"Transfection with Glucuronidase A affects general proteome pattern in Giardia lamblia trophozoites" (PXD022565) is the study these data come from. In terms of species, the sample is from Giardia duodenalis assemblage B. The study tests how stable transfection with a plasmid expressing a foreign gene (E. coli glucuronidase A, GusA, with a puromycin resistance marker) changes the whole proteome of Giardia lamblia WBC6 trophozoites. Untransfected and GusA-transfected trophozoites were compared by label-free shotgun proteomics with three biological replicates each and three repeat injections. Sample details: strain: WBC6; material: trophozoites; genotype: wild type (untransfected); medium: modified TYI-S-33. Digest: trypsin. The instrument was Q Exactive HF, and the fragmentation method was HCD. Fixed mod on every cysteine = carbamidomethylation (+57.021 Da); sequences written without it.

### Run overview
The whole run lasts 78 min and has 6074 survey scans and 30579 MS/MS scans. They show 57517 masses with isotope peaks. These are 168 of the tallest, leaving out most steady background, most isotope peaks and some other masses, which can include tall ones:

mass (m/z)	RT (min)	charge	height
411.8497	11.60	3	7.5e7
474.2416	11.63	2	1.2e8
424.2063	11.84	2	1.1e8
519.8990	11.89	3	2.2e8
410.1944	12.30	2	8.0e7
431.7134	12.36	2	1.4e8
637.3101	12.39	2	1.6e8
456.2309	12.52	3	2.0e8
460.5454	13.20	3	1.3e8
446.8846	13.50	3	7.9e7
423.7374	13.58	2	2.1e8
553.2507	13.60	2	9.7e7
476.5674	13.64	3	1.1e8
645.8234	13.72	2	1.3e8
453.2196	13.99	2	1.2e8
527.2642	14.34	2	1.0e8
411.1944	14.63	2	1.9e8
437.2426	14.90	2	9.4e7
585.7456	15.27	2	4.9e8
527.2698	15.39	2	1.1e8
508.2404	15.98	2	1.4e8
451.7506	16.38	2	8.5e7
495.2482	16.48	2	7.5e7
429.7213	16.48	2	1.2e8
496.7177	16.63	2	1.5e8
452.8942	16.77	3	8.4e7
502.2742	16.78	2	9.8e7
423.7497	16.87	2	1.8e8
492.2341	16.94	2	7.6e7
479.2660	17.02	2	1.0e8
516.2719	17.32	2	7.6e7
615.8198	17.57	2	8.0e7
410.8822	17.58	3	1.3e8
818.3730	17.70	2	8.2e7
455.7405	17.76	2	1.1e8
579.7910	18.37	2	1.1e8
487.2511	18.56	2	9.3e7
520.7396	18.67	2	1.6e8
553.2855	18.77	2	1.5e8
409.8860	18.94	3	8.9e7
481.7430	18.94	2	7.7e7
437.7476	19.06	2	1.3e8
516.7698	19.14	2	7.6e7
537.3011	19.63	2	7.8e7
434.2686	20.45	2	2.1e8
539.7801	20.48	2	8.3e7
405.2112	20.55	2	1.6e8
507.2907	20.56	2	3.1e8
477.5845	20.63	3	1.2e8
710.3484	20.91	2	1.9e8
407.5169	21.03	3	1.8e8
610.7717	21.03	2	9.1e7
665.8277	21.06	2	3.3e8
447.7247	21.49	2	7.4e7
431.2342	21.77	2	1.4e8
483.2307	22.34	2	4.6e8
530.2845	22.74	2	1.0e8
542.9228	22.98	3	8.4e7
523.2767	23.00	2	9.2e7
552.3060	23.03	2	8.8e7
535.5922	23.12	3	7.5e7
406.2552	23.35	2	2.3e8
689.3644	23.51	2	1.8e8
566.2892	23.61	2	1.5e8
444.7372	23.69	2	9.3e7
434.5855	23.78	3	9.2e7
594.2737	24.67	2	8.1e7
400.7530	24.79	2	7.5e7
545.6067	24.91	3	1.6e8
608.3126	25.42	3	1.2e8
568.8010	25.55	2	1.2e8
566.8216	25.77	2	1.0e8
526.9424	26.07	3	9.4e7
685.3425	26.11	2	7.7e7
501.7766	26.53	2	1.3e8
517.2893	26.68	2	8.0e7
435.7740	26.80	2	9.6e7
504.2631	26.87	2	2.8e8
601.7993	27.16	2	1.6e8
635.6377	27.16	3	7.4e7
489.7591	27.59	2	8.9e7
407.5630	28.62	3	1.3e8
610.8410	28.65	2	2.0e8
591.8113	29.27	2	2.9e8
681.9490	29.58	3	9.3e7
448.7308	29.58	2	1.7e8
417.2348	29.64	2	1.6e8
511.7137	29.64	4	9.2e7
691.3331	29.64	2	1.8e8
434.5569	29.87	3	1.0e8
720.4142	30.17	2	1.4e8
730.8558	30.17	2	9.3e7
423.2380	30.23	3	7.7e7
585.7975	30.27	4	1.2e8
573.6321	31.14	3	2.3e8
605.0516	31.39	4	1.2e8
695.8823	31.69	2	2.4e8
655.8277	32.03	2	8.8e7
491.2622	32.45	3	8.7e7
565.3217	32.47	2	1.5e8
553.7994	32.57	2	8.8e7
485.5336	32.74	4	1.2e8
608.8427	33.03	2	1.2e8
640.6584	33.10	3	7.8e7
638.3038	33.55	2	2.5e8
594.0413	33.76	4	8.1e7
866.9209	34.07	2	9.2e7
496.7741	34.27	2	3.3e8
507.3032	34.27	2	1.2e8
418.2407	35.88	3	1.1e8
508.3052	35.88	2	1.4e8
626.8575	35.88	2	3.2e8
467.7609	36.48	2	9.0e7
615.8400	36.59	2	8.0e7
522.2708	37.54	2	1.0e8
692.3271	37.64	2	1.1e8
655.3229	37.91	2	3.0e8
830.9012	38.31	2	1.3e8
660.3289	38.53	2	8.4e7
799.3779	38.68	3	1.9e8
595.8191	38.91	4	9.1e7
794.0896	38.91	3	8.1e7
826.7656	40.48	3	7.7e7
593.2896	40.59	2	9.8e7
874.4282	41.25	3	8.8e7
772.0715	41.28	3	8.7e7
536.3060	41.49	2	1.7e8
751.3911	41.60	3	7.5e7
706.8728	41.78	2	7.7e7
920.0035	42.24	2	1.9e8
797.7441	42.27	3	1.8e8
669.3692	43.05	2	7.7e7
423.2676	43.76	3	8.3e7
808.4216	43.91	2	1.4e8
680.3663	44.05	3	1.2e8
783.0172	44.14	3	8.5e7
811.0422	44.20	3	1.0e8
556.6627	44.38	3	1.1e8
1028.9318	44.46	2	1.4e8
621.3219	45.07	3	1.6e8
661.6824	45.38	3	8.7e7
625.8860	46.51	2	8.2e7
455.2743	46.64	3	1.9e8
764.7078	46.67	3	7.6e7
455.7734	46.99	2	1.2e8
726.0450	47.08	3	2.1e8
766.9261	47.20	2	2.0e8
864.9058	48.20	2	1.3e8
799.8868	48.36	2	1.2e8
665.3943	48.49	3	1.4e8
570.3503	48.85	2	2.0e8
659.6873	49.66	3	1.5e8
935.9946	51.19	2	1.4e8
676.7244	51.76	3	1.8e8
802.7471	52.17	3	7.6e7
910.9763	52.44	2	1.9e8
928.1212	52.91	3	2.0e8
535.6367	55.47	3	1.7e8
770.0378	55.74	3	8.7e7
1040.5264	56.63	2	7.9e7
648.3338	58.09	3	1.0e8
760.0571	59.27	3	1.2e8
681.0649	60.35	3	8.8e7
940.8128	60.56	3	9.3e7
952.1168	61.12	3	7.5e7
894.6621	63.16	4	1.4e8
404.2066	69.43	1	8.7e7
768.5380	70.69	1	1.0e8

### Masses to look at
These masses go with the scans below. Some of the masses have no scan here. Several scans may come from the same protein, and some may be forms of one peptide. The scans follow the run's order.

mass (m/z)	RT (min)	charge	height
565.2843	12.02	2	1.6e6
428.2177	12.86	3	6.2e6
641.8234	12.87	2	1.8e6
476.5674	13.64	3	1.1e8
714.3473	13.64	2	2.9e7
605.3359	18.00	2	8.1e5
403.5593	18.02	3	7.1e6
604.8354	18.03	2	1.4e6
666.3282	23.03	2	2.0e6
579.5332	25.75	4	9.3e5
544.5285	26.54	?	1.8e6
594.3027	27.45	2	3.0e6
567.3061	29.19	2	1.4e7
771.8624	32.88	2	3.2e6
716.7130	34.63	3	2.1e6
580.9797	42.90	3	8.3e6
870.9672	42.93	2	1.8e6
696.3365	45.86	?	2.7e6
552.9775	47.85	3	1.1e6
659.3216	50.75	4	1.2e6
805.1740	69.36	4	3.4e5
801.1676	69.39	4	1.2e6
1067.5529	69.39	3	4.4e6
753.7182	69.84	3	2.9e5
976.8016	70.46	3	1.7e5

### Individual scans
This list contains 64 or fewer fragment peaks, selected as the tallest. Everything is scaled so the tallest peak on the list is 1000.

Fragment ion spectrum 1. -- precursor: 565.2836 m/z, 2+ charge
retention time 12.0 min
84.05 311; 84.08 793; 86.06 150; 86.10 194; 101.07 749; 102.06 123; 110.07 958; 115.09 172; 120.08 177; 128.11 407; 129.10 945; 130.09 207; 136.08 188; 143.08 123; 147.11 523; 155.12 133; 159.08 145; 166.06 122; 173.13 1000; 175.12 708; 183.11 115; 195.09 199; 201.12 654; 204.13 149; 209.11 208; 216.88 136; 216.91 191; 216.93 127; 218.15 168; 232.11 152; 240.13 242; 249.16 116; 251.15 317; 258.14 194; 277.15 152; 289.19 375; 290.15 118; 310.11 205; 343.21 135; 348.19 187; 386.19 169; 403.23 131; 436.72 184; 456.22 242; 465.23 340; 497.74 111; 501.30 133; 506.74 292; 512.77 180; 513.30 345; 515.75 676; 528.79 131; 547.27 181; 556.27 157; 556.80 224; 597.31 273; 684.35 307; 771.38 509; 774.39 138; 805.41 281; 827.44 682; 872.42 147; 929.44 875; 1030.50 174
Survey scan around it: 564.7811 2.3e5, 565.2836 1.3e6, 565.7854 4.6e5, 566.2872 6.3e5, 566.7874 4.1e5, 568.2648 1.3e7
Suggested sequence: VTGTSSGHIDR
Est. probability: 99%
Fragment assignments:
| m/z | ion |
|---|---|
| 86.10 | imm. L/I |
| 110.07 | imm. H |
| 159.08 | internal-TG |
| 173.13 | a2 |
| 175.12 | y1 |
| 183.11 | b2-H2O |
| 195.09 | internal-GH |
| 201.12 | b2 |
| 240.13 | b3-H2O |
| 251.15 | internal-HI |
| 258.14 | b3 |
| 290.15 | y2 |
| 386.19 | y7++ |
| 403.23 | y3 |
| 436.72 | y8++ |
| 456.22 | y9-H2O++ |
| 465.23 | y9++ |
| 506.74 | y10-H2O++ |
| 515.75 | y10++ |
| 556.27 | p-H2O++ |
| 597.31 | y5 |
| 684.35 | y6 |
| 771.38 | y7 |
| 872.42 | y8 |
| 929.44 | y9 |
| 1030.50 | y10 |

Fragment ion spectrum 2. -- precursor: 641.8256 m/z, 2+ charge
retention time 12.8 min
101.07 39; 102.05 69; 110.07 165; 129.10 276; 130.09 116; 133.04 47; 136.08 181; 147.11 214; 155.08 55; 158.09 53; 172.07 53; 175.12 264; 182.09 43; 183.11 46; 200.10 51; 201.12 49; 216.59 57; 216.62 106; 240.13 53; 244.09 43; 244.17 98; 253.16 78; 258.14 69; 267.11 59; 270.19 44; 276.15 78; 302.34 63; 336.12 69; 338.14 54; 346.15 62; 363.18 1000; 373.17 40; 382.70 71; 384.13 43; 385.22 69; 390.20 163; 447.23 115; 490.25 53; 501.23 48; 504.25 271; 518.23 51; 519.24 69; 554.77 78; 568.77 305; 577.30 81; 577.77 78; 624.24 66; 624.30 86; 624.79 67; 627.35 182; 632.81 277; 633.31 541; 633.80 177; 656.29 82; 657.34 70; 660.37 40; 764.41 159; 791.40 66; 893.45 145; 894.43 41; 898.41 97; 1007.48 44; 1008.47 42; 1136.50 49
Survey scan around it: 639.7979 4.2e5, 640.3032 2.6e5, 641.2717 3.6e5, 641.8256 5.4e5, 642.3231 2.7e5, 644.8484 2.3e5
Suggested sequence: LRDLEHENEK
Est. probability: 99%
Fragment assignments:
| m/z | ion |
|---|---|
| 102.05 | imm. E |
| 110.07 | imm. H |
| 129.10 | y1-H2O |
| 130.09 | y1-NH3 |
| 147.11 | y1 |
| 244.09 | internal-EN |
| 253.16 | b2-NH3 |
| 258.14 | y2-H2O |
| 267.11 | internal-EH |
| 270.19 | b2 |
| 276.15 | y2 |
| 373.17 | y3-NH3 |
| 382.70 | b6++ |
| 385.22 | b3 |
| 390.20 | y3 |
| 447.23 | b7++ |
| 501.23 | y4-H2O |
| 504.25 | b8++ |
| 519.24 | y4 |
| 568.77 | b9++ |
| 627.35 | b5 |
| 632.81 | p-H2O++ |
| 633.31 | p-NH3++ |
| 656.29 | y5 |
| 764.41 | b6 |
| 893.45 | b7 |
| 1007.48 | b8 |

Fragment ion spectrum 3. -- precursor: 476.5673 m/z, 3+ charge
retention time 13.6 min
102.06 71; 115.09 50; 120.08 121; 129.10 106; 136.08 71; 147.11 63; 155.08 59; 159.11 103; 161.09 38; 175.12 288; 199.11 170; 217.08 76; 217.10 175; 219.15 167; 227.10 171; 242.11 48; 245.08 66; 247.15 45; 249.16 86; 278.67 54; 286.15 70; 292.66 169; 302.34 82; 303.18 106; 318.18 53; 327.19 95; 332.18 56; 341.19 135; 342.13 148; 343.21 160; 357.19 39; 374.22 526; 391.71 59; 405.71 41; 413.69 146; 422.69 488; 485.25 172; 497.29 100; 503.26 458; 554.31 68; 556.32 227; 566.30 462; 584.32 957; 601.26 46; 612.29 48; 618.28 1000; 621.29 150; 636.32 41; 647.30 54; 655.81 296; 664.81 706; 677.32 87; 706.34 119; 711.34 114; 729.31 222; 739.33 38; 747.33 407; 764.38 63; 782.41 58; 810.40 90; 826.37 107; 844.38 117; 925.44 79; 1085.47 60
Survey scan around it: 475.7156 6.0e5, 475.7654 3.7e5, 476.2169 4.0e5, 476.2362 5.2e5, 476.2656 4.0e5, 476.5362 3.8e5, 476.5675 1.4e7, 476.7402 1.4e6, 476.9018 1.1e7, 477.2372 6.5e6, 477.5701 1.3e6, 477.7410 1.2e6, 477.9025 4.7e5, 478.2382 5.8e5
Suggested sequence: VSRPGSPEDEAQR
Est. probability: 99%
Fragment assignments:
| m/z | ion |
|---|---|
| 102.06 | imm. E |
| 155.08 | internal-PG |
| 159.11 | a2 |
| 175.12 | y1 |
| 242.11 | internal-PGS |
| 245.08 | internal-ED |
| 286.15 | y2-NH3 |
| 292.66 | b6++ |
| 303.18 | y2 |
| 332.18 | b7-H2O++ |
| 341.19 | b7++ |
| 342.13 | internal-PED |
| 343.21 | b3 |
| 357.19 | y3-NH3 |
| 374.22 | y3 |
| 405.71 | b8++ |
| 413.69 | y7-H2O++ |
| 422.69 | y7++ |
| 485.25 | y4-H2O |
| 497.29 | b5 |
| 503.26 | y4 |
| 556.32 | a6 |
| 566.30 | b6-H2O |
| 584.32 | b6 |
| 601.26 | y5-NH3 |
| 612.29 | y11-H2O++ |
| 618.28 | y5 |
| 621.29 | y11++ |
| 655.81 | y12-H2O++ |
| 664.81 | y12++ |
| 729.31 | y6-H2O |
| 747.33 | y6 |
| 782.41 | a8 |
| 810.40 | b8 |
| 826.37 | y7-H2O |
| 844.38 | y7 |
| 925.44 | b9 |

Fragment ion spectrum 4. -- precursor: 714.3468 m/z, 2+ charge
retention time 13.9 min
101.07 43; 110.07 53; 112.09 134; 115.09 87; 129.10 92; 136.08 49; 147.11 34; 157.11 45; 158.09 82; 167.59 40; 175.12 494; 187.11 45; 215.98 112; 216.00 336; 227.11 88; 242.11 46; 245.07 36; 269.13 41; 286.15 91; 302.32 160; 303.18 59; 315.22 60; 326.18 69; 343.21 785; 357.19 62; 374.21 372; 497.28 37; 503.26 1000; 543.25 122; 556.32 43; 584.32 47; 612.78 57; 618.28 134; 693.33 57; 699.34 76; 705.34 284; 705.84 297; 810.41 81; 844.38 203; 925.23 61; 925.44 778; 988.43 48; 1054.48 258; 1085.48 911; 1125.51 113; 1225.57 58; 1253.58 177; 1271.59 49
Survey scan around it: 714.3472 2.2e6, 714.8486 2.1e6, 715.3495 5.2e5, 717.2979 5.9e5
The same neutral mass as scan 3, at another charge and at about the same time. Recurring here: scan 3's b8, b9, y1, y2, y3, y4, y5 and y7.
Suggested sequence: VSRPGSPEDEAQR
Est. probability: 99%
Fragment assignments:
| m/z | ion |
|---|---|
| 101.07 | imm. Q |
| 112.09 | imm. R-NH3 |
| 157.11 | y1-H2O |
| 158.09 | y1-NH3 |
| 175.12 | y1 |
| 187.11 | b2 |
| 242.11 | internal-PGS |
| 286.15 | y2-NH3 |
| 303.18 | y2 |
| 315.22 | a3 |
| 326.18 | b3-NH3 |
| 343.21 | b3 |
| 357.19 | y3-NH3 |
| 374.21 | y3 |
| 497.28 | b5 |
| 503.26 | y4 |
| 543.25 | y10++ |
| 556.32 | a6 |
| 584.32 | b6 |
| 612.78 | y11-NH3++ |
| 618.28 | y5 |
| 705.34 | p-H2O++ |
| 705.84 | p-NH3++ |
| 810.41 | b8 |
| 844.38 | y7 |
| 925.44 | b9 |
| 988.43 | y9 |
| 1054.48 | b10 |
| 1085.48 | y10 |
| 1125.51 | b11 |
| 1253.58 | b12 |

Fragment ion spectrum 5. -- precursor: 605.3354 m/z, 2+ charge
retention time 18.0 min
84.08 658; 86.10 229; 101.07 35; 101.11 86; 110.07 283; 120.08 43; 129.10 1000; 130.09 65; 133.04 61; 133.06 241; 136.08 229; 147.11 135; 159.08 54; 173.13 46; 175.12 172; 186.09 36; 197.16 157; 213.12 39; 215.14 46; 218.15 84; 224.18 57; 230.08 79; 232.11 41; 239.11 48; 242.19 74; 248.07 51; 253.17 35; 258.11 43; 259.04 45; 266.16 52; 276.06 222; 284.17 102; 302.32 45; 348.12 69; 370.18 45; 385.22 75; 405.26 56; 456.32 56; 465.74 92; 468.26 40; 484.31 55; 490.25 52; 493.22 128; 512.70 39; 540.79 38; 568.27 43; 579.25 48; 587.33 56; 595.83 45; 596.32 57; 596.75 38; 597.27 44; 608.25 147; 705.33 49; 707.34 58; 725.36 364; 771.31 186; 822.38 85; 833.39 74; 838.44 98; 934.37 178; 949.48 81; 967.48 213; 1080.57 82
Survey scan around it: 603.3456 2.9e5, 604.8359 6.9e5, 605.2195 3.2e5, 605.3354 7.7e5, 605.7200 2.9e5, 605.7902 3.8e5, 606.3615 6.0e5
Suggested sequence: KIELPNETHK isolated at M+1
Est. probability: 99%
Fragment assignments:
| m/z | ion |
|---|---|
| 84.08 | imm. K-NH3 |
| 86.10 | imm. L/I |
| 101.11 | a1 |
| 110.07 | imm. H |
| 129.10 | y1-H2O |
| 130.09 | y1-NH3 |
| 147.11 | y1 |
| 224.18 | b2-H2O |
| 242.19 | b2 |
| 266.16 | y2-H2O |
| 284.17 | y2 |
| 385.22 | y3 |
| 456.32 | a4 |
| 484.31 | b4 |
| 540.79 | y9++ |
| 579.25 | internal-PNETH |
| 595.83 | p-H2O++ |
| 596.32 | p-NH3++ |
| 707.34 | y6-H2O |
| 725.36 | y6 |
| 838.44 | y7 |
| 949.48 | y8-H2O |
| 967.48 | y8 |
| 1080.57 | y9 |

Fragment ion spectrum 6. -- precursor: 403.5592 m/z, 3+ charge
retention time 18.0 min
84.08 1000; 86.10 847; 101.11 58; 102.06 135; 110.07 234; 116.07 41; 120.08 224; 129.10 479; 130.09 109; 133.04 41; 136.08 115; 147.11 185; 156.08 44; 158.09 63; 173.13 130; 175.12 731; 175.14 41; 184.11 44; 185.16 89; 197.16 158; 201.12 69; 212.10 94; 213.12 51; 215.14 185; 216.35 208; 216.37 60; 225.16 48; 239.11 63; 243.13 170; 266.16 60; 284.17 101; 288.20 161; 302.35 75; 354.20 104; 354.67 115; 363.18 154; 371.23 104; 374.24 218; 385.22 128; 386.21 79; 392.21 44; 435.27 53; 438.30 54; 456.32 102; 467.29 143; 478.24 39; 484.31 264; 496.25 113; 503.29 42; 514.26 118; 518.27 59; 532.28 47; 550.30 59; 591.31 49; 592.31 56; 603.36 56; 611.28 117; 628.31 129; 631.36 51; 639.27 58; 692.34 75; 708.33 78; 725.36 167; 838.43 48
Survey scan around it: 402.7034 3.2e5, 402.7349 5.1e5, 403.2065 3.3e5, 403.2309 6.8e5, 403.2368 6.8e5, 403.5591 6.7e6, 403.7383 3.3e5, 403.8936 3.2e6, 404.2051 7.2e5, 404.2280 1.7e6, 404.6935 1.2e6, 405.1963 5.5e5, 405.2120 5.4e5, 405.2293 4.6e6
Suggested sequence: KIELPNETHK
Est. probability: 99%
Fragment assignments:
| m/z | ion |
|---|---|
| 84.08 | imm. K-NH3 |
| 86.10 | imm. L/I |
| 101.11 | a1 |
| 102.06 | imm. E |
| 110.07 | imm. H |
| 129.10 | y1-H2O |
| 130.09 | y1-NH3 |
| 147.11 | y1 |
| 184.11 | y3-H2O++ |
| 225.16 | b2-NH3 |
| 266.16 | y2-H2O |
| 284.17 | y2 |
| 354.20 | b3-NH3 |
| 354.67 | y6-NH3++ |
| 363.18 | y6++ |
| 371.23 | b3 |
| 385.22 | y3 |
| 456.32 | a4 |
| 467.29 | b4-NH3 |
| 484.31 | b4 |
| 496.25 | y4-H2O |
| 514.26 | y4 |
| 532.28 | y9-NH3++ |
| 611.28 | y5-NH3 |
| 628.31 | y5 |
| 708.33 | y6-NH3 |
| 725.36 | y6 |
| 838.43 | y7 |

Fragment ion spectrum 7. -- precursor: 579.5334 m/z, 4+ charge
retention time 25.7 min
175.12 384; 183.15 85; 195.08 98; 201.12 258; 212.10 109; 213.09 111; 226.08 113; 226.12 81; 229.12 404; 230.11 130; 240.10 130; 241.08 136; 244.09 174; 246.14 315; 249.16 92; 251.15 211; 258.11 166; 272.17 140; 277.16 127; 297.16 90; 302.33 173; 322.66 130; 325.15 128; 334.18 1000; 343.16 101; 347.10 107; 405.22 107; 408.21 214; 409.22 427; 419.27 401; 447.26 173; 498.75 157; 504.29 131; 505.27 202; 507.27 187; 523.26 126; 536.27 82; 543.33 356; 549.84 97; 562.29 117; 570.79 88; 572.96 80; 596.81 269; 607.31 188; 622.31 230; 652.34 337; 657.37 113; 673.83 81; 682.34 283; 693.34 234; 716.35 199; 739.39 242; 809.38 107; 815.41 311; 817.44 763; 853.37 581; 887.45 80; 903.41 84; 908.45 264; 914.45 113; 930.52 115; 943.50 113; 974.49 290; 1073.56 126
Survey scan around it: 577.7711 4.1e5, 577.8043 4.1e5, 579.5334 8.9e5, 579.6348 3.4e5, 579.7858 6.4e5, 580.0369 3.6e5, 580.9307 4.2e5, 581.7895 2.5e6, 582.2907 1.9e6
Suggested sequence: CKTELVGHAPVNGVCADVSSSK
Est. probability: 90%
Fragment assignments:
| m/z | ion |
|---|---|
| 408.21 | y4 |
| 498.75 | b9++ |
| 507.27 | y5 |
| 596.81 | b11++ |
| 622.31 | y6 |
| 673.83 | b13-NH3++ |
| 682.34 | b13++ |
| 693.34 | y7 |
| 853.37 | y8 |

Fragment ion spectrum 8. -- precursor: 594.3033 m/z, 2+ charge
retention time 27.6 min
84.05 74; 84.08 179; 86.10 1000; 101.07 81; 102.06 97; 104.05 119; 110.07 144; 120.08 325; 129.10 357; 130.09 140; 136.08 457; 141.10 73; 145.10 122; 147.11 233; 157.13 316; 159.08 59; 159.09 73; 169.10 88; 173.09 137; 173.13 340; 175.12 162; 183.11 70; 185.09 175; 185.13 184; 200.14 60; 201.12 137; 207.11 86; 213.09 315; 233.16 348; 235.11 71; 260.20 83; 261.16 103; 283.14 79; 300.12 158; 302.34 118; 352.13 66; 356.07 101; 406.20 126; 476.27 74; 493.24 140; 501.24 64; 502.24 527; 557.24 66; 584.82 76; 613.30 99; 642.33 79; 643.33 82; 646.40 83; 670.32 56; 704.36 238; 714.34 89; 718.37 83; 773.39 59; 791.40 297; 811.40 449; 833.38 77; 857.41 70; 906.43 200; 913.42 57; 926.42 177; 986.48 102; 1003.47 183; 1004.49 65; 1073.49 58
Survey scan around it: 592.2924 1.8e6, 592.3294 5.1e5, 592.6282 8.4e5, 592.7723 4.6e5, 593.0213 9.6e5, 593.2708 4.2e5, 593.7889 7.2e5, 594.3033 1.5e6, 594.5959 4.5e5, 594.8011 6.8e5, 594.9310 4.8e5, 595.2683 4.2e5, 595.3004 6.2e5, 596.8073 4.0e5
Suggested sequence: LAPDSPMSIEK
Est. probability: 98%
Fragment assignments:
| m/z | ion |
|---|---|
| 84.05 | imm. E-H2O |
| 84.08 | imm. K-NH3 |
| 86.10 | imm. L/I |
| 102.06 | imm. E |
| 104.05 | imm. M |
| 129.10 | y1-H2O |
| 130.09 | y1-NH3 |
| 147.11 | y1 |
| 157.13 | a2 |
| 185.13 | b2 |
| 300.12 | internal-PDS |
| 476.27 | y4 |
| 493.24 | y9-H2O++ |
| 502.24 | y9++ |
| 704.36 | y6 |
| 773.39 | y7-H2O |
| 791.40 | y7 |
| 906.43 | y8 |
| 1003.47 | y9 |
Likely co-fragmented peptide: IFDPTSTSYR, charge 2, m/z 593.79; its peaks: y1 175.12, b2 261.16, y5 613.30, y6 714.34, y7 811.40, y8 926.42, y9 1073.49

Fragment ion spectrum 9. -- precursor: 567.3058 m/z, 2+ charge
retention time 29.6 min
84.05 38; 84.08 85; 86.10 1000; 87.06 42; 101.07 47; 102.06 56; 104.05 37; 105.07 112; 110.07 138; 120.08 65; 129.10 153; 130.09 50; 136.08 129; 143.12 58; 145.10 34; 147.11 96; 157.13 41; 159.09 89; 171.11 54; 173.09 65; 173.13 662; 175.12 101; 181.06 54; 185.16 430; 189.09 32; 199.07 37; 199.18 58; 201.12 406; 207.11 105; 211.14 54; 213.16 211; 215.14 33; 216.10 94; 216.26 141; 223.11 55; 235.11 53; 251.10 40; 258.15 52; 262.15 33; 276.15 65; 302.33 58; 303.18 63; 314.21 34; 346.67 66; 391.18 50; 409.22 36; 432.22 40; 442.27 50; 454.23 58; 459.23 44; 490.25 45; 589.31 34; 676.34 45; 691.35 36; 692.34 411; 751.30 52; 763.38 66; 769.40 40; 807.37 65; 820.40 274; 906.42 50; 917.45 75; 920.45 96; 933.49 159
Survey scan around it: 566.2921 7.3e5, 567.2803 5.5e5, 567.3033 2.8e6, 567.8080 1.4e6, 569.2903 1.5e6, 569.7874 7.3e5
Suggested sequence: SLLGSSVVDEK
Est. probability: 99%
Fragment assignments:
| m/z | ion |
|---|---|
| 84.05 | imm. E-H2O |
| 84.08 | imm. K-NH3 |
| 86.10 | imm. L/I |
| 102.06 | imm. E |
| 129.10 | y1-H2O |
| 130.09 | y1-NH3 |
| 143.12 | internal-LG-CO |
| 147.11 | y1 |
| 171.11 | internal-LG |
| 173.13 | a2 |
| 201.12 | b2 |
| 258.15 | y2-H2O |
| 276.15 | y2 |
| 314.21 | b3 |
| 391.18 | y3 |
| 490.25 | y4 |
| 589.31 | y5 |
| 676.34 | y6 |
| 763.38 | y7 |
| 820.40 | y8 |
| 933.49 | y9 |

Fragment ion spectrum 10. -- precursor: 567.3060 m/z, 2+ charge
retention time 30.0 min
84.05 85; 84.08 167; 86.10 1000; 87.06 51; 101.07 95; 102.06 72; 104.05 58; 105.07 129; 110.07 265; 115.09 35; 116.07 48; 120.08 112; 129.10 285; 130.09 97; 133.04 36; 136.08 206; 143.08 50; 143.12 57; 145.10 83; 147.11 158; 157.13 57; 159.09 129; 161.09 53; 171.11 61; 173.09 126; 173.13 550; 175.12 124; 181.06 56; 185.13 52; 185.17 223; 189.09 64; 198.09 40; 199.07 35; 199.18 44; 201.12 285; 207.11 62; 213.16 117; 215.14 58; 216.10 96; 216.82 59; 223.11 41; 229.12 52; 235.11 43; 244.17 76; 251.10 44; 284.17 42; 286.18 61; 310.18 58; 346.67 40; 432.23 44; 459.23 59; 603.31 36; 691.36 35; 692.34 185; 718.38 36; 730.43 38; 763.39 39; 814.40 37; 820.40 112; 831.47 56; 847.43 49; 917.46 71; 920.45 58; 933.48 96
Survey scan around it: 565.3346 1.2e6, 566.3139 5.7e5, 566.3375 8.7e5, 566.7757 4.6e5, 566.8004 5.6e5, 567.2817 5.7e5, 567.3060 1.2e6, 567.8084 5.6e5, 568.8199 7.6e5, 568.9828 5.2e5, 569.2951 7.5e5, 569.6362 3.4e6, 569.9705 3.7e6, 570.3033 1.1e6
The same precursor as scan 9 and at about the same time. Shared peaks include that scan's b2, y1, y7, y8 and y9.
Suggested sequence: SLLGSSVVDEK
Est. probability: 90%
Fragment assignments:
| m/z | ion |
|---|---|
| 84.05 | imm. E-H2O |
| 84.08 | imm. K-NH3 |
| 86.10 | imm. L/I |
| 102.06 | imm. E |
| 129.10 | y1-H2O |
| 130.09 | y1-NH3 |
| 147.11 | y1 |
| 173.13 | a2 |
| 201.12 | b2 |
| 286.18 | internal-SVV |
| 763.39 | y7 |
| 820.40 | y8 |
| 933.48 | y9 |

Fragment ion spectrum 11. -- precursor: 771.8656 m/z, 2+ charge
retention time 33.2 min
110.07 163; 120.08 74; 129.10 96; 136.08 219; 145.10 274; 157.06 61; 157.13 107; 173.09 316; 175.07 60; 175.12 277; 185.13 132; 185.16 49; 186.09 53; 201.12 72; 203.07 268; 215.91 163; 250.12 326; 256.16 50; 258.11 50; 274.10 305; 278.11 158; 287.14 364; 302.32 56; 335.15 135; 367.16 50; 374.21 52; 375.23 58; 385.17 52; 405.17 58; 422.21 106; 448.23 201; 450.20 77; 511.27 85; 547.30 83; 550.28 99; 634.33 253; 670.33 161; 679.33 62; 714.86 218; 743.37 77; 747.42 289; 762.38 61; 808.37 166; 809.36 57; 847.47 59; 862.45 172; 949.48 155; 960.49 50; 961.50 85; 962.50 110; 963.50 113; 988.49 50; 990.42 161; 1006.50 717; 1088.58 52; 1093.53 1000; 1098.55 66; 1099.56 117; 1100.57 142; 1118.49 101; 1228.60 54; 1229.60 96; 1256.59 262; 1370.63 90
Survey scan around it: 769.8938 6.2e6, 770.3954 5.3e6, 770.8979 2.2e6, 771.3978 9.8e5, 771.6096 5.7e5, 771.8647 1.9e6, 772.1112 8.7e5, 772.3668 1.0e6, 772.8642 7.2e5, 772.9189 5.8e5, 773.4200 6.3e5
Suggested sequence: TANYSGSDLSVLCR
Est. probability: 99%
Fragment assignments:
| m/z | ion |
|---|---|
| 136.08 | imm. Y |
| 145.10 | a2 |
| 173.09 | b2 |
| 175.07 | internal-SD-CO |
| 175.12 | y1 |
| 186.09 | internal-AN |
| 201.12 | internal-LS |
| 203.07 | internal-SD |
| 250.12 | internal-NY-CO |
| 278.11 | internal-NY |
| 287.14 | b3 |
| 335.15 | y2 |
| 422.21 | a4 |
| 448.23 | y3 |
| 450.20 | b4 |
| 547.30 | y4 |
| 634.33 | y5 |
| 747.42 | y6 |
| 862.45 | y7 |
| 949.48 | y8 |
| 988.49 | y9-H2O |
| 1006.50 | y9 |
| 1093.53 | y10 |
| 1256.59 | y11 |
| 1370.63 | y12 |

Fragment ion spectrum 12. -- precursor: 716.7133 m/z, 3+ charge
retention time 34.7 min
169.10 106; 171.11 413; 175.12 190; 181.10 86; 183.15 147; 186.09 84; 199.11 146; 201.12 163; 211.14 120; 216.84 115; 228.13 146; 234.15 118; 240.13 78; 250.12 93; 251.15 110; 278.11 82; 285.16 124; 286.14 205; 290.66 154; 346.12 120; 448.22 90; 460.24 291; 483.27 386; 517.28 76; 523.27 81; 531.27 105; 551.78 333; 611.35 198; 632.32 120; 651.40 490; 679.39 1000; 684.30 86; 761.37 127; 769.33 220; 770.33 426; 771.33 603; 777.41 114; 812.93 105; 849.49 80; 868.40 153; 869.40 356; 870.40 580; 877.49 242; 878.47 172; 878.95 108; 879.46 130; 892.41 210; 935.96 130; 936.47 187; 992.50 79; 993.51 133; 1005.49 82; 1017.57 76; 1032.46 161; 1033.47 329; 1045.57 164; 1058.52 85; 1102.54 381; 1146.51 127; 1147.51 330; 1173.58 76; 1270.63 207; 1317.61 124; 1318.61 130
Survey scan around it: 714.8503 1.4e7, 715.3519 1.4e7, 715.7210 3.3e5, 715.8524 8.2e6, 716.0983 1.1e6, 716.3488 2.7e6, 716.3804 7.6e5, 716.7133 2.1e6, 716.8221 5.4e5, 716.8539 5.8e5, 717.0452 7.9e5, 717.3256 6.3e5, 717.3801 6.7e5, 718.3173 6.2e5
Suggested sequence: RSAPAPVPTPAPLMETAPESK isolated at M+1
Est. probability: 99%
Fragment assignments:
| m/z | ion |
|---|---|
| 234.15 | y2 |
| 240.13 | internal-APA |
| 290.66 | b6++ |
| 460.24 | y4 |
| 483.27 | b5 |
| 531.27 | y5 |
| 551.78 | y10++ |
| 632.32 | y6 |
| 651.40 | a7 |
| 679.39 | b7 |
| 761.37 | y7 |
| 877.49 | b9 |
| 892.41 | y8 |
| 992.50 | b20-NH3++ |
| 1005.49 | y9 |
| 1045.57 | b11 |
| 1102.54 | y10 |
| 1173.58 | y11 |
| 1270.63 | y12 |

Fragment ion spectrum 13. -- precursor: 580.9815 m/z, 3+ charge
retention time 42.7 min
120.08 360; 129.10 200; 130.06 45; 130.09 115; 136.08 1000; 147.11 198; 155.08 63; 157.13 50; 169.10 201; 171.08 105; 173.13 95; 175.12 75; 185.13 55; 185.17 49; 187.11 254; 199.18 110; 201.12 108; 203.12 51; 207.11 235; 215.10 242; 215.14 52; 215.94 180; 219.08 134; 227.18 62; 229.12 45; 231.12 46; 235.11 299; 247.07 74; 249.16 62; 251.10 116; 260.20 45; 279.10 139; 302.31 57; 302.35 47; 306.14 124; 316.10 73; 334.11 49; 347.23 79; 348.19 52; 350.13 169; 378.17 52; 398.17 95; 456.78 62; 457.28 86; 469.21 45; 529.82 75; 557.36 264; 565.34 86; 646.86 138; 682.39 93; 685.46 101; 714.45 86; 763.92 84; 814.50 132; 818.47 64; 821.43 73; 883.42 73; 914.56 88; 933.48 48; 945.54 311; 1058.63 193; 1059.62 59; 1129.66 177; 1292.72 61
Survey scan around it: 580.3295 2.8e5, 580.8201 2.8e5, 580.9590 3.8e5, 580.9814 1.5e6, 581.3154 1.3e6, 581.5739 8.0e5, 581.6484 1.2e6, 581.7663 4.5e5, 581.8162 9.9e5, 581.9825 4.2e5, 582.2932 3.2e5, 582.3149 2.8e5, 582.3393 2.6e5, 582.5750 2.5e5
Suggested sequence: VDYAYALMEKPISIK
Est. probability: 99%
Fragment assignments:
| m/z | ion |
|---|---|
| 129.10 | y1-H2O |
| 130.09 | y1-NH3 |
| 136.08 | imm. Y |
| 147.11 | y1 |
| 157.13 | internal-AL-CO |
| 173.13 | internal-IS-CO |
| 185.13 | internal-AL |
| 187.11 | a2 |
| 201.12 | internal-IS |
| 207.11 | internal-YA-CO |
| 215.10 | b2 |
| 235.11 | internal-YA |
| 251.10 | internal-DY-CO |
| 260.20 | y2 |
| 279.10 | internal-DY |
| 306.14 | internal-AYA |
| 347.23 | y3 |
| 348.19 | internal-YAL |
| 350.13 | internal-DYA |
| 378.17 | b3 |
| 398.17 | internal-YAY |
| 469.21 | internal-YAYA |
| 529.82 | y9++ |
| 557.36 | y5 |
| 565.34 | y10++ |
| 646.86 | y11++ |
| 682.39 | y12++ |
| 685.46 | y6 |
| 763.92 | y13++ |
| 814.50 | y7 |
| 821.43 | y14++ |
| 945.54 | y8 |
| 1058.63 | y9 |
| 1129.66 | y10 |
| 1292.72 | y11 |

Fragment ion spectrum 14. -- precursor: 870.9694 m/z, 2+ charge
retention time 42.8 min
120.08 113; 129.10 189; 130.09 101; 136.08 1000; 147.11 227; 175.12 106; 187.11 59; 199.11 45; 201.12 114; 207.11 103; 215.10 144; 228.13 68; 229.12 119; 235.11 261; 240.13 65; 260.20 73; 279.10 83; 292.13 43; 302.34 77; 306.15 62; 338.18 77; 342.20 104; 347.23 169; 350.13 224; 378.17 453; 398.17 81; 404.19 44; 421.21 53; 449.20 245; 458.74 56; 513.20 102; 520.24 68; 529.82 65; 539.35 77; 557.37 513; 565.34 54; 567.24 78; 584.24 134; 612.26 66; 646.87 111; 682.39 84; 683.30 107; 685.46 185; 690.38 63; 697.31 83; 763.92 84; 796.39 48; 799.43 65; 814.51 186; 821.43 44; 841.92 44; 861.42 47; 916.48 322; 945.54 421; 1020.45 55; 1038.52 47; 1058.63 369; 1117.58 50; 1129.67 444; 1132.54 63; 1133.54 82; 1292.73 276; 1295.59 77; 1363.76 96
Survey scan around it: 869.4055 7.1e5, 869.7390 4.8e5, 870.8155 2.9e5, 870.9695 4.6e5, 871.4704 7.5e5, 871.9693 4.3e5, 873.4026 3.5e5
The same neutral mass as scan 13, at another charge and at about the same time. The peaks in common include scan 13's y9++, y10, y10++, y11, y11++, y12++, y13++ and y14++.
Suggested sequence: VDYAYALMEKPISIK
Est. probability: 99%
Fragment assignments:
| m/z | ion |
|---|---|
| 129.10 | y1-H2O |
| 130.09 | y1-NH3 |
| 136.08 | imm. Y |
| 147.11 | y1 |
| 187.11 | a2 |
| 201.12 | internal-IS |
| 207.11 | internal-YA-CO |
| 215.10 | b2 |
| 235.11 | internal-YA |
| 260.20 | y2 |
| 279.10 | internal-DY |
| 306.15 | internal-AYA |
| 347.23 | y3 |
| 350.13 | internal-DYA |
| 378.17 | b3 |
| 398.17 | internal-YAY |
| 421.21 | a4 |
| 449.20 | b4 |
| 513.20 | internal-DYAY |
| 529.82 | y9++ |
| 539.35 | y5-H2O |
| 557.37 | y5 |
| 565.34 | y10++ |
| 612.26 | b5 |
| 646.87 | y11++ |
| 682.39 | y12++ |
| 683.30 | b6 |
| 685.46 | y6 |
| 763.92 | y13++ |
| 796.39 | b7 |
| 814.51 | y7 |
| 821.43 | y14++ |
| 945.54 | y8 |
| 1058.63 | y9 |
| 1129.67 | y10 |
| 1292.73 | y11 |
| 1363.76 | y12 |

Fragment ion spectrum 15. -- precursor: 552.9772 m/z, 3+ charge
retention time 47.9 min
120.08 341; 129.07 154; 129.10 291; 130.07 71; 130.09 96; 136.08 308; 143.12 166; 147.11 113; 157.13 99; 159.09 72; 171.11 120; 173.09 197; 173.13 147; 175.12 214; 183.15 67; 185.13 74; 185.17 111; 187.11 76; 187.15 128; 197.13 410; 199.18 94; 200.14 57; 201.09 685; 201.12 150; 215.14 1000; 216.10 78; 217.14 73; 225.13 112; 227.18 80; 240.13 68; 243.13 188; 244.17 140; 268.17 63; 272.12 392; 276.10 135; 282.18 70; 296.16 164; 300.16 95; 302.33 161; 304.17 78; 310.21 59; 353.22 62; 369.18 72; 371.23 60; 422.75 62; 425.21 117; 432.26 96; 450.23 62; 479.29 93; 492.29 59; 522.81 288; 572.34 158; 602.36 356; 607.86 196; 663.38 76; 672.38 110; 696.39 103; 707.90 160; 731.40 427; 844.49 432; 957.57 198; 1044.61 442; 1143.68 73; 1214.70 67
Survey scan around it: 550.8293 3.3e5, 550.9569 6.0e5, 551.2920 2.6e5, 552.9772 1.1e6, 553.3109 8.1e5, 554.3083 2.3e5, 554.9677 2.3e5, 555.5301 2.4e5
Suggested sequence: EIAEAVSLLEGLKER
Est. probability: 99%
Fragment assignments:
| m/z | ion |
|---|---|
| 143.12 | internal-AV-CO |
| 157.13 | internal-IA-CO |
| 171.11 | internal-AV |
| 173.09 | internal-AE-CO |
| 173.13 | internal-SL-CO |
| 175.12 | y1 |
| 185.13 | internal-IA |
| 187.11 | internal-VS |
| 199.18 | internal-LL-CO |
| 201.09 | internal-AE |
| 201.12 | internal-SL |
| 215.14 | a2 |
| 225.13 | b2-H2O |
| 227.18 | internal-LL |
| 243.13 | b2 |
| 272.12 | internal-AEA |
| 296.16 | b3-H2O |
| 300.16 | internal-EAV |
| 304.17 | y2 |
| 353.22 | internal-LKE-H2O |
| 371.23 | internal-LKE |
| 422.75 | y7++ |
| 425.21 | b4-H2O |
| 432.26 | y3 |
| 479.29 | y8++ |
| 522.81 | y9++ |
| 572.34 | y10++ |
| 602.36 | y5 |
| 607.86 | y11++ |
| 663.38 | y12-H2O++ |
| 672.38 | y12++ |
| 707.90 | y13++ |
| 731.40 | y6 |
| 844.49 | y7 |
| 957.57 | y8 |
| 1044.61 | y9 |
| 1143.68 | y10 |
| 1214.70 | y11 |

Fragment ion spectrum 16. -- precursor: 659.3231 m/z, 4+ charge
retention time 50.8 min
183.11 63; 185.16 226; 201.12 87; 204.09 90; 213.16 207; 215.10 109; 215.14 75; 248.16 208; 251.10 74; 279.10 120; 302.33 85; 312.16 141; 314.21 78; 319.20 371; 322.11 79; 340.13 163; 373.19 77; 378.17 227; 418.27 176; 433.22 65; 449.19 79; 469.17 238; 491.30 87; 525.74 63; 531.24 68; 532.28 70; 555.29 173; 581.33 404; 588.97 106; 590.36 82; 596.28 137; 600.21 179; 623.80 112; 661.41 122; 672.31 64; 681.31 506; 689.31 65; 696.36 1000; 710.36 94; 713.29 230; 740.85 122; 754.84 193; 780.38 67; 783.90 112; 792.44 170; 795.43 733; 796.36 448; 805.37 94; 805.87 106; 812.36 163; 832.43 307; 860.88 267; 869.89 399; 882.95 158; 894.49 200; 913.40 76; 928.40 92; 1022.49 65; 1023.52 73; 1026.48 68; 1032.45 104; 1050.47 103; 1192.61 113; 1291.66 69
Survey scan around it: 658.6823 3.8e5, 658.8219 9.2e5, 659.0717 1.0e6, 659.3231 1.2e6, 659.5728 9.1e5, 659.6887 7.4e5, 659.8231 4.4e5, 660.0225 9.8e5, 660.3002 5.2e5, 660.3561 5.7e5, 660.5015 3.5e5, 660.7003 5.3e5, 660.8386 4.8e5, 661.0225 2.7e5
Suggested sequence: SDHEMLVTHPVDFTEVVDYVATK isolated at M+2
Est. probability: 99%
Fragment assignments:
| m/z | ion |
|---|---|
| 185.16 | internal-LV-CO |
| 201.12 | y4-NH3++ |
| 213.16 | internal-LV |
| 215.10 | internal-VD |
| 248.16 | y2 |
| 251.10 | internal-DY-CO |
| 279.10 | internal-DY |
| 312.16 | internal-PVD |
| 314.21 | internal-LVT |
| 319.20 | y3 |
| 322.11 | b3-H2O |
| 340.13 | b3 |
| 378.17 | internal-FTE |
| 418.27 | y4 |
| 469.17 | b4 |
| 525.74 | b9++ |
| 581.33 | y5 |
| 600.21 | b5 |
| 623.80 | b11++ |
| 672.31 | b12-H2O++ |
| 681.31 | b12++ |
| 696.36 | y6 |
| 713.29 | b6 |
| 754.84 | b13++ |
| 795.43 | y7 |
| 796.36 | b14-H2O++ |
| 805.37 | b14++ |
| 805.87 | b14++ 13C |
| 812.36 | b7 |
| 860.88 | b15-H2O++ |
| 869.89 | b15++ |
| 894.49 | y8 |
| 913.40 | b8 |
| 1026.48 | b18++ |
| 1032.45 | b9-H2O |
| 1050.47 | b9 |

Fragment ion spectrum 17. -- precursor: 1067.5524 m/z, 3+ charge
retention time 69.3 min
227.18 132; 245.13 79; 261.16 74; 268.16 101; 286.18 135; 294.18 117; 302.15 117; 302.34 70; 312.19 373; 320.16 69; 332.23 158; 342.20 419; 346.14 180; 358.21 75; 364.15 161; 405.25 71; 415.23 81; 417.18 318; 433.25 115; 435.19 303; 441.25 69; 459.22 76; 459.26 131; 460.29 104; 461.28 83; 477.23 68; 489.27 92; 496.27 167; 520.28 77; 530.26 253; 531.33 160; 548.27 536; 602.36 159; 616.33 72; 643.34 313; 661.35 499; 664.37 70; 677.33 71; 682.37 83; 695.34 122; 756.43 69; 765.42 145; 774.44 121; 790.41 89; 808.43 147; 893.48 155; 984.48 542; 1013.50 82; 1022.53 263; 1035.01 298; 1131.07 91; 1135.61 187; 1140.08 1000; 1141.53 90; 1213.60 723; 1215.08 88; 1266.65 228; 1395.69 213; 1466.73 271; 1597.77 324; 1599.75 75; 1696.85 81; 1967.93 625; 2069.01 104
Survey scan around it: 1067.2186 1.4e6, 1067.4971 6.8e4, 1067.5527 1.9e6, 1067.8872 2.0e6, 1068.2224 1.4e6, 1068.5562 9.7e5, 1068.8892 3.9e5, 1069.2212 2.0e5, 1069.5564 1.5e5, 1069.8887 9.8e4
Suggested sequence: LIDFTAIFPITPSSVMAEMIEQYAAQGKK isolated at M+1
Est. probability: 99%
Fragment assignments:
| m/z | ion |
|---|---|
| 227.18 | b2 |
| 245.13 | internal-FP |
| 261.16 | internal-IF |
| 268.16 | internal-TAI-H2O |
| 286.18 | internal-TAI |
| 294.18 | internal-PIT-H2O |
| 302.15 | internal-FTA-H2O |
| 312.19 | internal-PIT |
| 320.16 | internal-FTA |
| 332.23 | y3 |
| 342.20 | b3 |
| 346.14 | internal-DFT-H2O |
| 358.21 | internal-IFP |
| 364.15 | internal-DFT |
| 433.25 | internal-FTAI |
| 435.19 | internal-DFTA |
| 459.26 | internal-FPIT |
| 460.29 | y4 |
| 477.23 | internal-IDFT |
| 489.27 | b4 |
| 496.27 | internal-PITPS |
| 531.33 | y5 |
| 602.36 | y6 |
| 643.34 | b6-H2O |
| 661.35 | b6 |
| 756.43 | b7-H2O |
| 765.42 | y7 |
| 774.44 | b7 |
| 893.48 | y8 |
| 984.48 | y18++ |
| 1022.53 | y9 |
| 1035.01 | y19++ |
| 1131.07 | y21-H2O++ |
| 1135.61 | y10 |
| 1140.08 | y21++ |
| 1213.60 | y22++ |
| 1266.65 | y11 |
| 1395.69 | y12 |
| 1466.73 | y13 |
| 1597.77 | y14 |
| 1696.85 | y15 |
| 2069.01 | y19 |

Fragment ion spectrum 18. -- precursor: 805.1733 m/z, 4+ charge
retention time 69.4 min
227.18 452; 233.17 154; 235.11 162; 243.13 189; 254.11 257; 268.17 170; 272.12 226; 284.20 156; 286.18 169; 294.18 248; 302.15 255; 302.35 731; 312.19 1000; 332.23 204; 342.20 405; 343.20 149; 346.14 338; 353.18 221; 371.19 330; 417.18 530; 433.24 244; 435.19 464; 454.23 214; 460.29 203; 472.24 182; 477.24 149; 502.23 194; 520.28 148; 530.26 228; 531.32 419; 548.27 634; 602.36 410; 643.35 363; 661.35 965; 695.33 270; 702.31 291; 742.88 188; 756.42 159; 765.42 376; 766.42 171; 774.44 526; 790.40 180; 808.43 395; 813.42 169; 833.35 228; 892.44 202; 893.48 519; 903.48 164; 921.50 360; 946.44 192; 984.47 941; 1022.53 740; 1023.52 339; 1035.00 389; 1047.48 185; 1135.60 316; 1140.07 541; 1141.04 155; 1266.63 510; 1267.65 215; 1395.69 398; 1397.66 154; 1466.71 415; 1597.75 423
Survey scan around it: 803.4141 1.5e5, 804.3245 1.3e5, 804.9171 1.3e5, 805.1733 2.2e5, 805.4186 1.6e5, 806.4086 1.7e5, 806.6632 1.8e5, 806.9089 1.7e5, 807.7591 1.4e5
Suggested sequence: LIDFTAIFP(ox)ITPSSVMAEMIEQYAAQGKK isolated at M+2
Est. probability: 85%
Fragment assignments:
| m/z | ion |
|---|---|
| 227.18 | b2 |
| 235.11 | internal-YA |
| 243.13 | internal-IE |
| 254.11 | internal-PSS-H2O |
| 272.12 | internal-PSS |
| 286.18 | internal-TAI |
| 294.18 | internal-ITP-H2O |
| 312.19 | internal-ITP |
| 332.23 | y3 |
| 342.20 | b3 |
| 353.18 | internal-IEQ-H2O |
| 371.19 | internal-IEQ |
| 433.24 | internal-FTAI |
| 435.19 | internal-DFTA |
| 460.29 | y4 |
| 502.23 | internal-MIEQ |
| 531.32 | y5 |
| 602.36 | y6 |
| 643.35 | b6-H2O |
| 661.35 | b6 |
| 756.42 | b7-H2O |
| 765.42 | y7 |
| 774.44 | b7 |
| 892.44 | y16++ |
| 893.48 | y8 |
| 921.50 | b8 |
| 984.47 | y18++ |
| 1022.53 | y9 |
| 1035.00 | y19++ |
| 1135.60 | y10 |
| 1266.63 | y11 |
| 1395.69 | y12 |
| 1466.71 | y13 |
| 1597.75 | y14 |

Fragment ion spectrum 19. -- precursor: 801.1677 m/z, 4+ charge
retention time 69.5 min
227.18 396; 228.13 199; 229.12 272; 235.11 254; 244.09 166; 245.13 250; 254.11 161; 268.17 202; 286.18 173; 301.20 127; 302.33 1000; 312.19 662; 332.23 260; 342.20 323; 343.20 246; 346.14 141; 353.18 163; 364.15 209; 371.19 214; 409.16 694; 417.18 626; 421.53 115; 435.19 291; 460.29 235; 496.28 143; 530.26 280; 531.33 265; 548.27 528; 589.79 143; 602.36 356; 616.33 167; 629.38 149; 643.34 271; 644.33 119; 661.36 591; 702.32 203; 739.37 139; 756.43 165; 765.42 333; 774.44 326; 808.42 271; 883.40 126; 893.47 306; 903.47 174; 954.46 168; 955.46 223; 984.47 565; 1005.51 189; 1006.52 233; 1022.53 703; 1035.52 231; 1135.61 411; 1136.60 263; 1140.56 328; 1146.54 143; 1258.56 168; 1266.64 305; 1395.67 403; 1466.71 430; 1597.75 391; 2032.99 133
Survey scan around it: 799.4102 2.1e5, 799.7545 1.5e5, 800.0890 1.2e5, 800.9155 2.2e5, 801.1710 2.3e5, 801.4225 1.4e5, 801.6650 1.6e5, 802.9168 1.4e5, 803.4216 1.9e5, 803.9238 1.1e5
Suggested sequence: LIDFTAIFPITPSSVMAEMIEQYAAQGKK isolated at M+2
Est. probability: 99%
Fragment assignments:
| m/z | ion |
|---|---|
| 227.18 | b2 |
| 229.12 | internal-ID |
| 235.11 | internal-YA |
| 245.13 | internal-MI |
| 268.17 | internal-TAI-H2O |
| 286.18 | internal-TAI |
| 312.19 | internal-PIT |
| 332.23 | y3 |
| 342.20 | b3 |
| 353.18 | internal-IEQ-H2O |
| 364.15 | internal-DFT |
| 371.19 | internal-IEQ |
| 435.19 | internal-DFTA |
| 460.29 | y4 |
| 531.33 | y5 |
| 602.36 | y6 |
| 643.34 | b6-H2O |
| 661.36 | b6 |
| 756.43 | b7-H2O |
| 765.42 | y7 |
| 774.44 | b7 |
| 893.47 | y8 |
| 984.47 | y18++ |
| 1005.51 | y9-NH3 |
| 1006.52 | y9-NH3 13C |
| 1022.53 | y9 |
| 1135.61 | y10 |
| 1266.64 | y11 |
| 1395.67 | y12 |
| 1466.71 | y13 |
| 1597.75 | y14 |

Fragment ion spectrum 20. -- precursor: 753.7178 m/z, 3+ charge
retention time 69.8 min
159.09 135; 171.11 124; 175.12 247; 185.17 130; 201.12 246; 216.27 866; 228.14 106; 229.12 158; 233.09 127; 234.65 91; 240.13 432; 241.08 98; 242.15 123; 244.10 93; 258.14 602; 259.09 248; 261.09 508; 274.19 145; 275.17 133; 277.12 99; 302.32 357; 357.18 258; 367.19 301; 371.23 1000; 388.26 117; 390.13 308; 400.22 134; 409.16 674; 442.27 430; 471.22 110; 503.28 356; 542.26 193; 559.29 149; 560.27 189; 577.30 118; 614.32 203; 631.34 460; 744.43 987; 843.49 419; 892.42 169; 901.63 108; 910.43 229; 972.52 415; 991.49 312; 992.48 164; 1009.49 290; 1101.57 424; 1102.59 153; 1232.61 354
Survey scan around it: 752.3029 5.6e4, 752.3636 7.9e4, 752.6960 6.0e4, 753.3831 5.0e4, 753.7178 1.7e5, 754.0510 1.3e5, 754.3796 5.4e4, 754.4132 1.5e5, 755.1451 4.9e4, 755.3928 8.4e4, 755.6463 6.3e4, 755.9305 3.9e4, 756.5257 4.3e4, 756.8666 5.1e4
Suggested sequence: QYITAFEGVM(ox)EEVIQDLQK isolated at M+2
Est. probability: 90%
From: Putative Spindle pole body protein (QR46_4759, A0A132NMH6)
Fragment assignments:
| m/z | ion |
|---|---|
| 201.12 | internal-EV-CO |
| 229.12 | internal-EV |
| 241.08 | internal-EE-H2O |
| 242.15 | internal-IQ |
| 258.14 | y2-NH3 |
| 259.09 | internal-EE |
| 275.17 | y2 |
| 277.12 | internal-FE |
| 357.18 | internal-IQD |
| 371.23 | y3-NH3 |
| 388.26 | y3 |
| 503.28 | y4 |
| 559.29 | b5-H2O |
| 560.27 | b5-NH3 |
| 577.30 | b5 |
| 614.32 | y5-NH3 |
| 631.34 | y5 |
| 744.43 | y6 |
| 843.49 | y7 |
| 892.42 | b8-H2O |
| 910.43 | b8 |
| 972.52 | y8 |
| 991.49 | b9-H2O |
| 992.48 | b9-NH3 |
| 1009.49 | b9 |
| 1101.57 | y9 |

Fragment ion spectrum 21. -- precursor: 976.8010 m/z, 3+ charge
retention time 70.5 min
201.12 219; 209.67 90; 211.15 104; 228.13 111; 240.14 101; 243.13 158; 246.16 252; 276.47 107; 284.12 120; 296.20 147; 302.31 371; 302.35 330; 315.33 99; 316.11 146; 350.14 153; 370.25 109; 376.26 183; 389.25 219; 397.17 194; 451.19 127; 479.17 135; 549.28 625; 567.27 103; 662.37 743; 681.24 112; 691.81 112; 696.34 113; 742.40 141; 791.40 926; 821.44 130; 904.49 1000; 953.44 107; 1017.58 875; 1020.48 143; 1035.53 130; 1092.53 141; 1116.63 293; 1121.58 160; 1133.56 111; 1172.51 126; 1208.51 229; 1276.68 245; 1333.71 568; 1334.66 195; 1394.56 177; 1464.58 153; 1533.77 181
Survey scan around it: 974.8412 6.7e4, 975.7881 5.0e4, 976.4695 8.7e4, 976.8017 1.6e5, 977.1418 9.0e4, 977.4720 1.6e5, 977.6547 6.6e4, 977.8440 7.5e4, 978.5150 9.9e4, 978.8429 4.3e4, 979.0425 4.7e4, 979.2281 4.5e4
Suggested sequence: EGEYYGPPSDIWSLGCVLLELCTLR isolated at M+1
Est. probability: 99%
Fragment assignments:
| m/z | ion |
|---|---|
| 201.12 | internal-SL |
| 243.13 | internal-LE |
| 316.11 | b3 |
| 350.14 | internal-GEY |
| 389.25 | y3 |
| 397.17 | internal-PPSD |
| 479.17 | b4 |
| 549.28 | y4 |
| 662.37 | y5 |
| 681.24 | b6-H2O |
| 696.34 | internal-PPSDIW |
| 791.40 | y6 |
| 904.49 | y7 |
| 1017.58 | y8 |
| 1116.63 | y9 |
| 1208.51 | b11 |
| 1276.68 | y10 |
| 1333.71 | y11 |

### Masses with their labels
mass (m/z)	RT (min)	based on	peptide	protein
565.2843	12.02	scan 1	VTGTSSGHIDR	-
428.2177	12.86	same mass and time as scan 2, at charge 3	LRDLEHENEK	-
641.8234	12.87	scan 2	LRDLEHENEK	-
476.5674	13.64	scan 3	VSRPGSPEDEAQR	-
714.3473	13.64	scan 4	VSRPGSPEDEAQR	-
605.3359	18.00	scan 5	KIELPNETHK isolated at M+1	-
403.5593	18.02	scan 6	KIELPNETHK	-
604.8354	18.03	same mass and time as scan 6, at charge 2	KIELPNETHK	-
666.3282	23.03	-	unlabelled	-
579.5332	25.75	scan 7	CKTELVGHAPVNGVCADVSSSK	-
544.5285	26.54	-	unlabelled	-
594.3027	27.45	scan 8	LAPDSPMSIEK	-
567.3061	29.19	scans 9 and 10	SLLGSSVVDEK	-
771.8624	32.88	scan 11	TANYSGSDLSVLCR	-
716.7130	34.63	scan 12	RSAPAPVPTPAPLMETAPESK isolated at M+1	-
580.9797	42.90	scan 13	VDYAYALMEKPISIK	-
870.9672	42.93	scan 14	VDYAYALMEKPISIK	-
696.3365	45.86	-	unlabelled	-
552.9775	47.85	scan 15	EIAEAVSLLEGLKER	-
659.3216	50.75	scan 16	SDHEMLVTHPVDFTEVVDYVATK isolated at M+2	-
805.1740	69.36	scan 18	LIDFTAIFP(ox)ITPSSVMAEMIEQYAAQGKK isolated at M+2	-
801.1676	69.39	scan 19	LIDFTAIFPITPSSVMAEMIEQYAAQGKK isolated at M+2	-
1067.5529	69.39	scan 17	LIDFTAIFPITPSSVMAEMIEQYAAQGKK isolated at M+1	-
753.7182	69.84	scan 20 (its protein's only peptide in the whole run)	QYITAFEGVM(ox)EEVIQDLQK isolated at M+2	Putative Spindle pole body protein (A0A132NMH6) (rests on one peptide)
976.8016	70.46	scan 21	EGEYYGPPSDIWSLGCVLLELCTLR isolated at M+1	-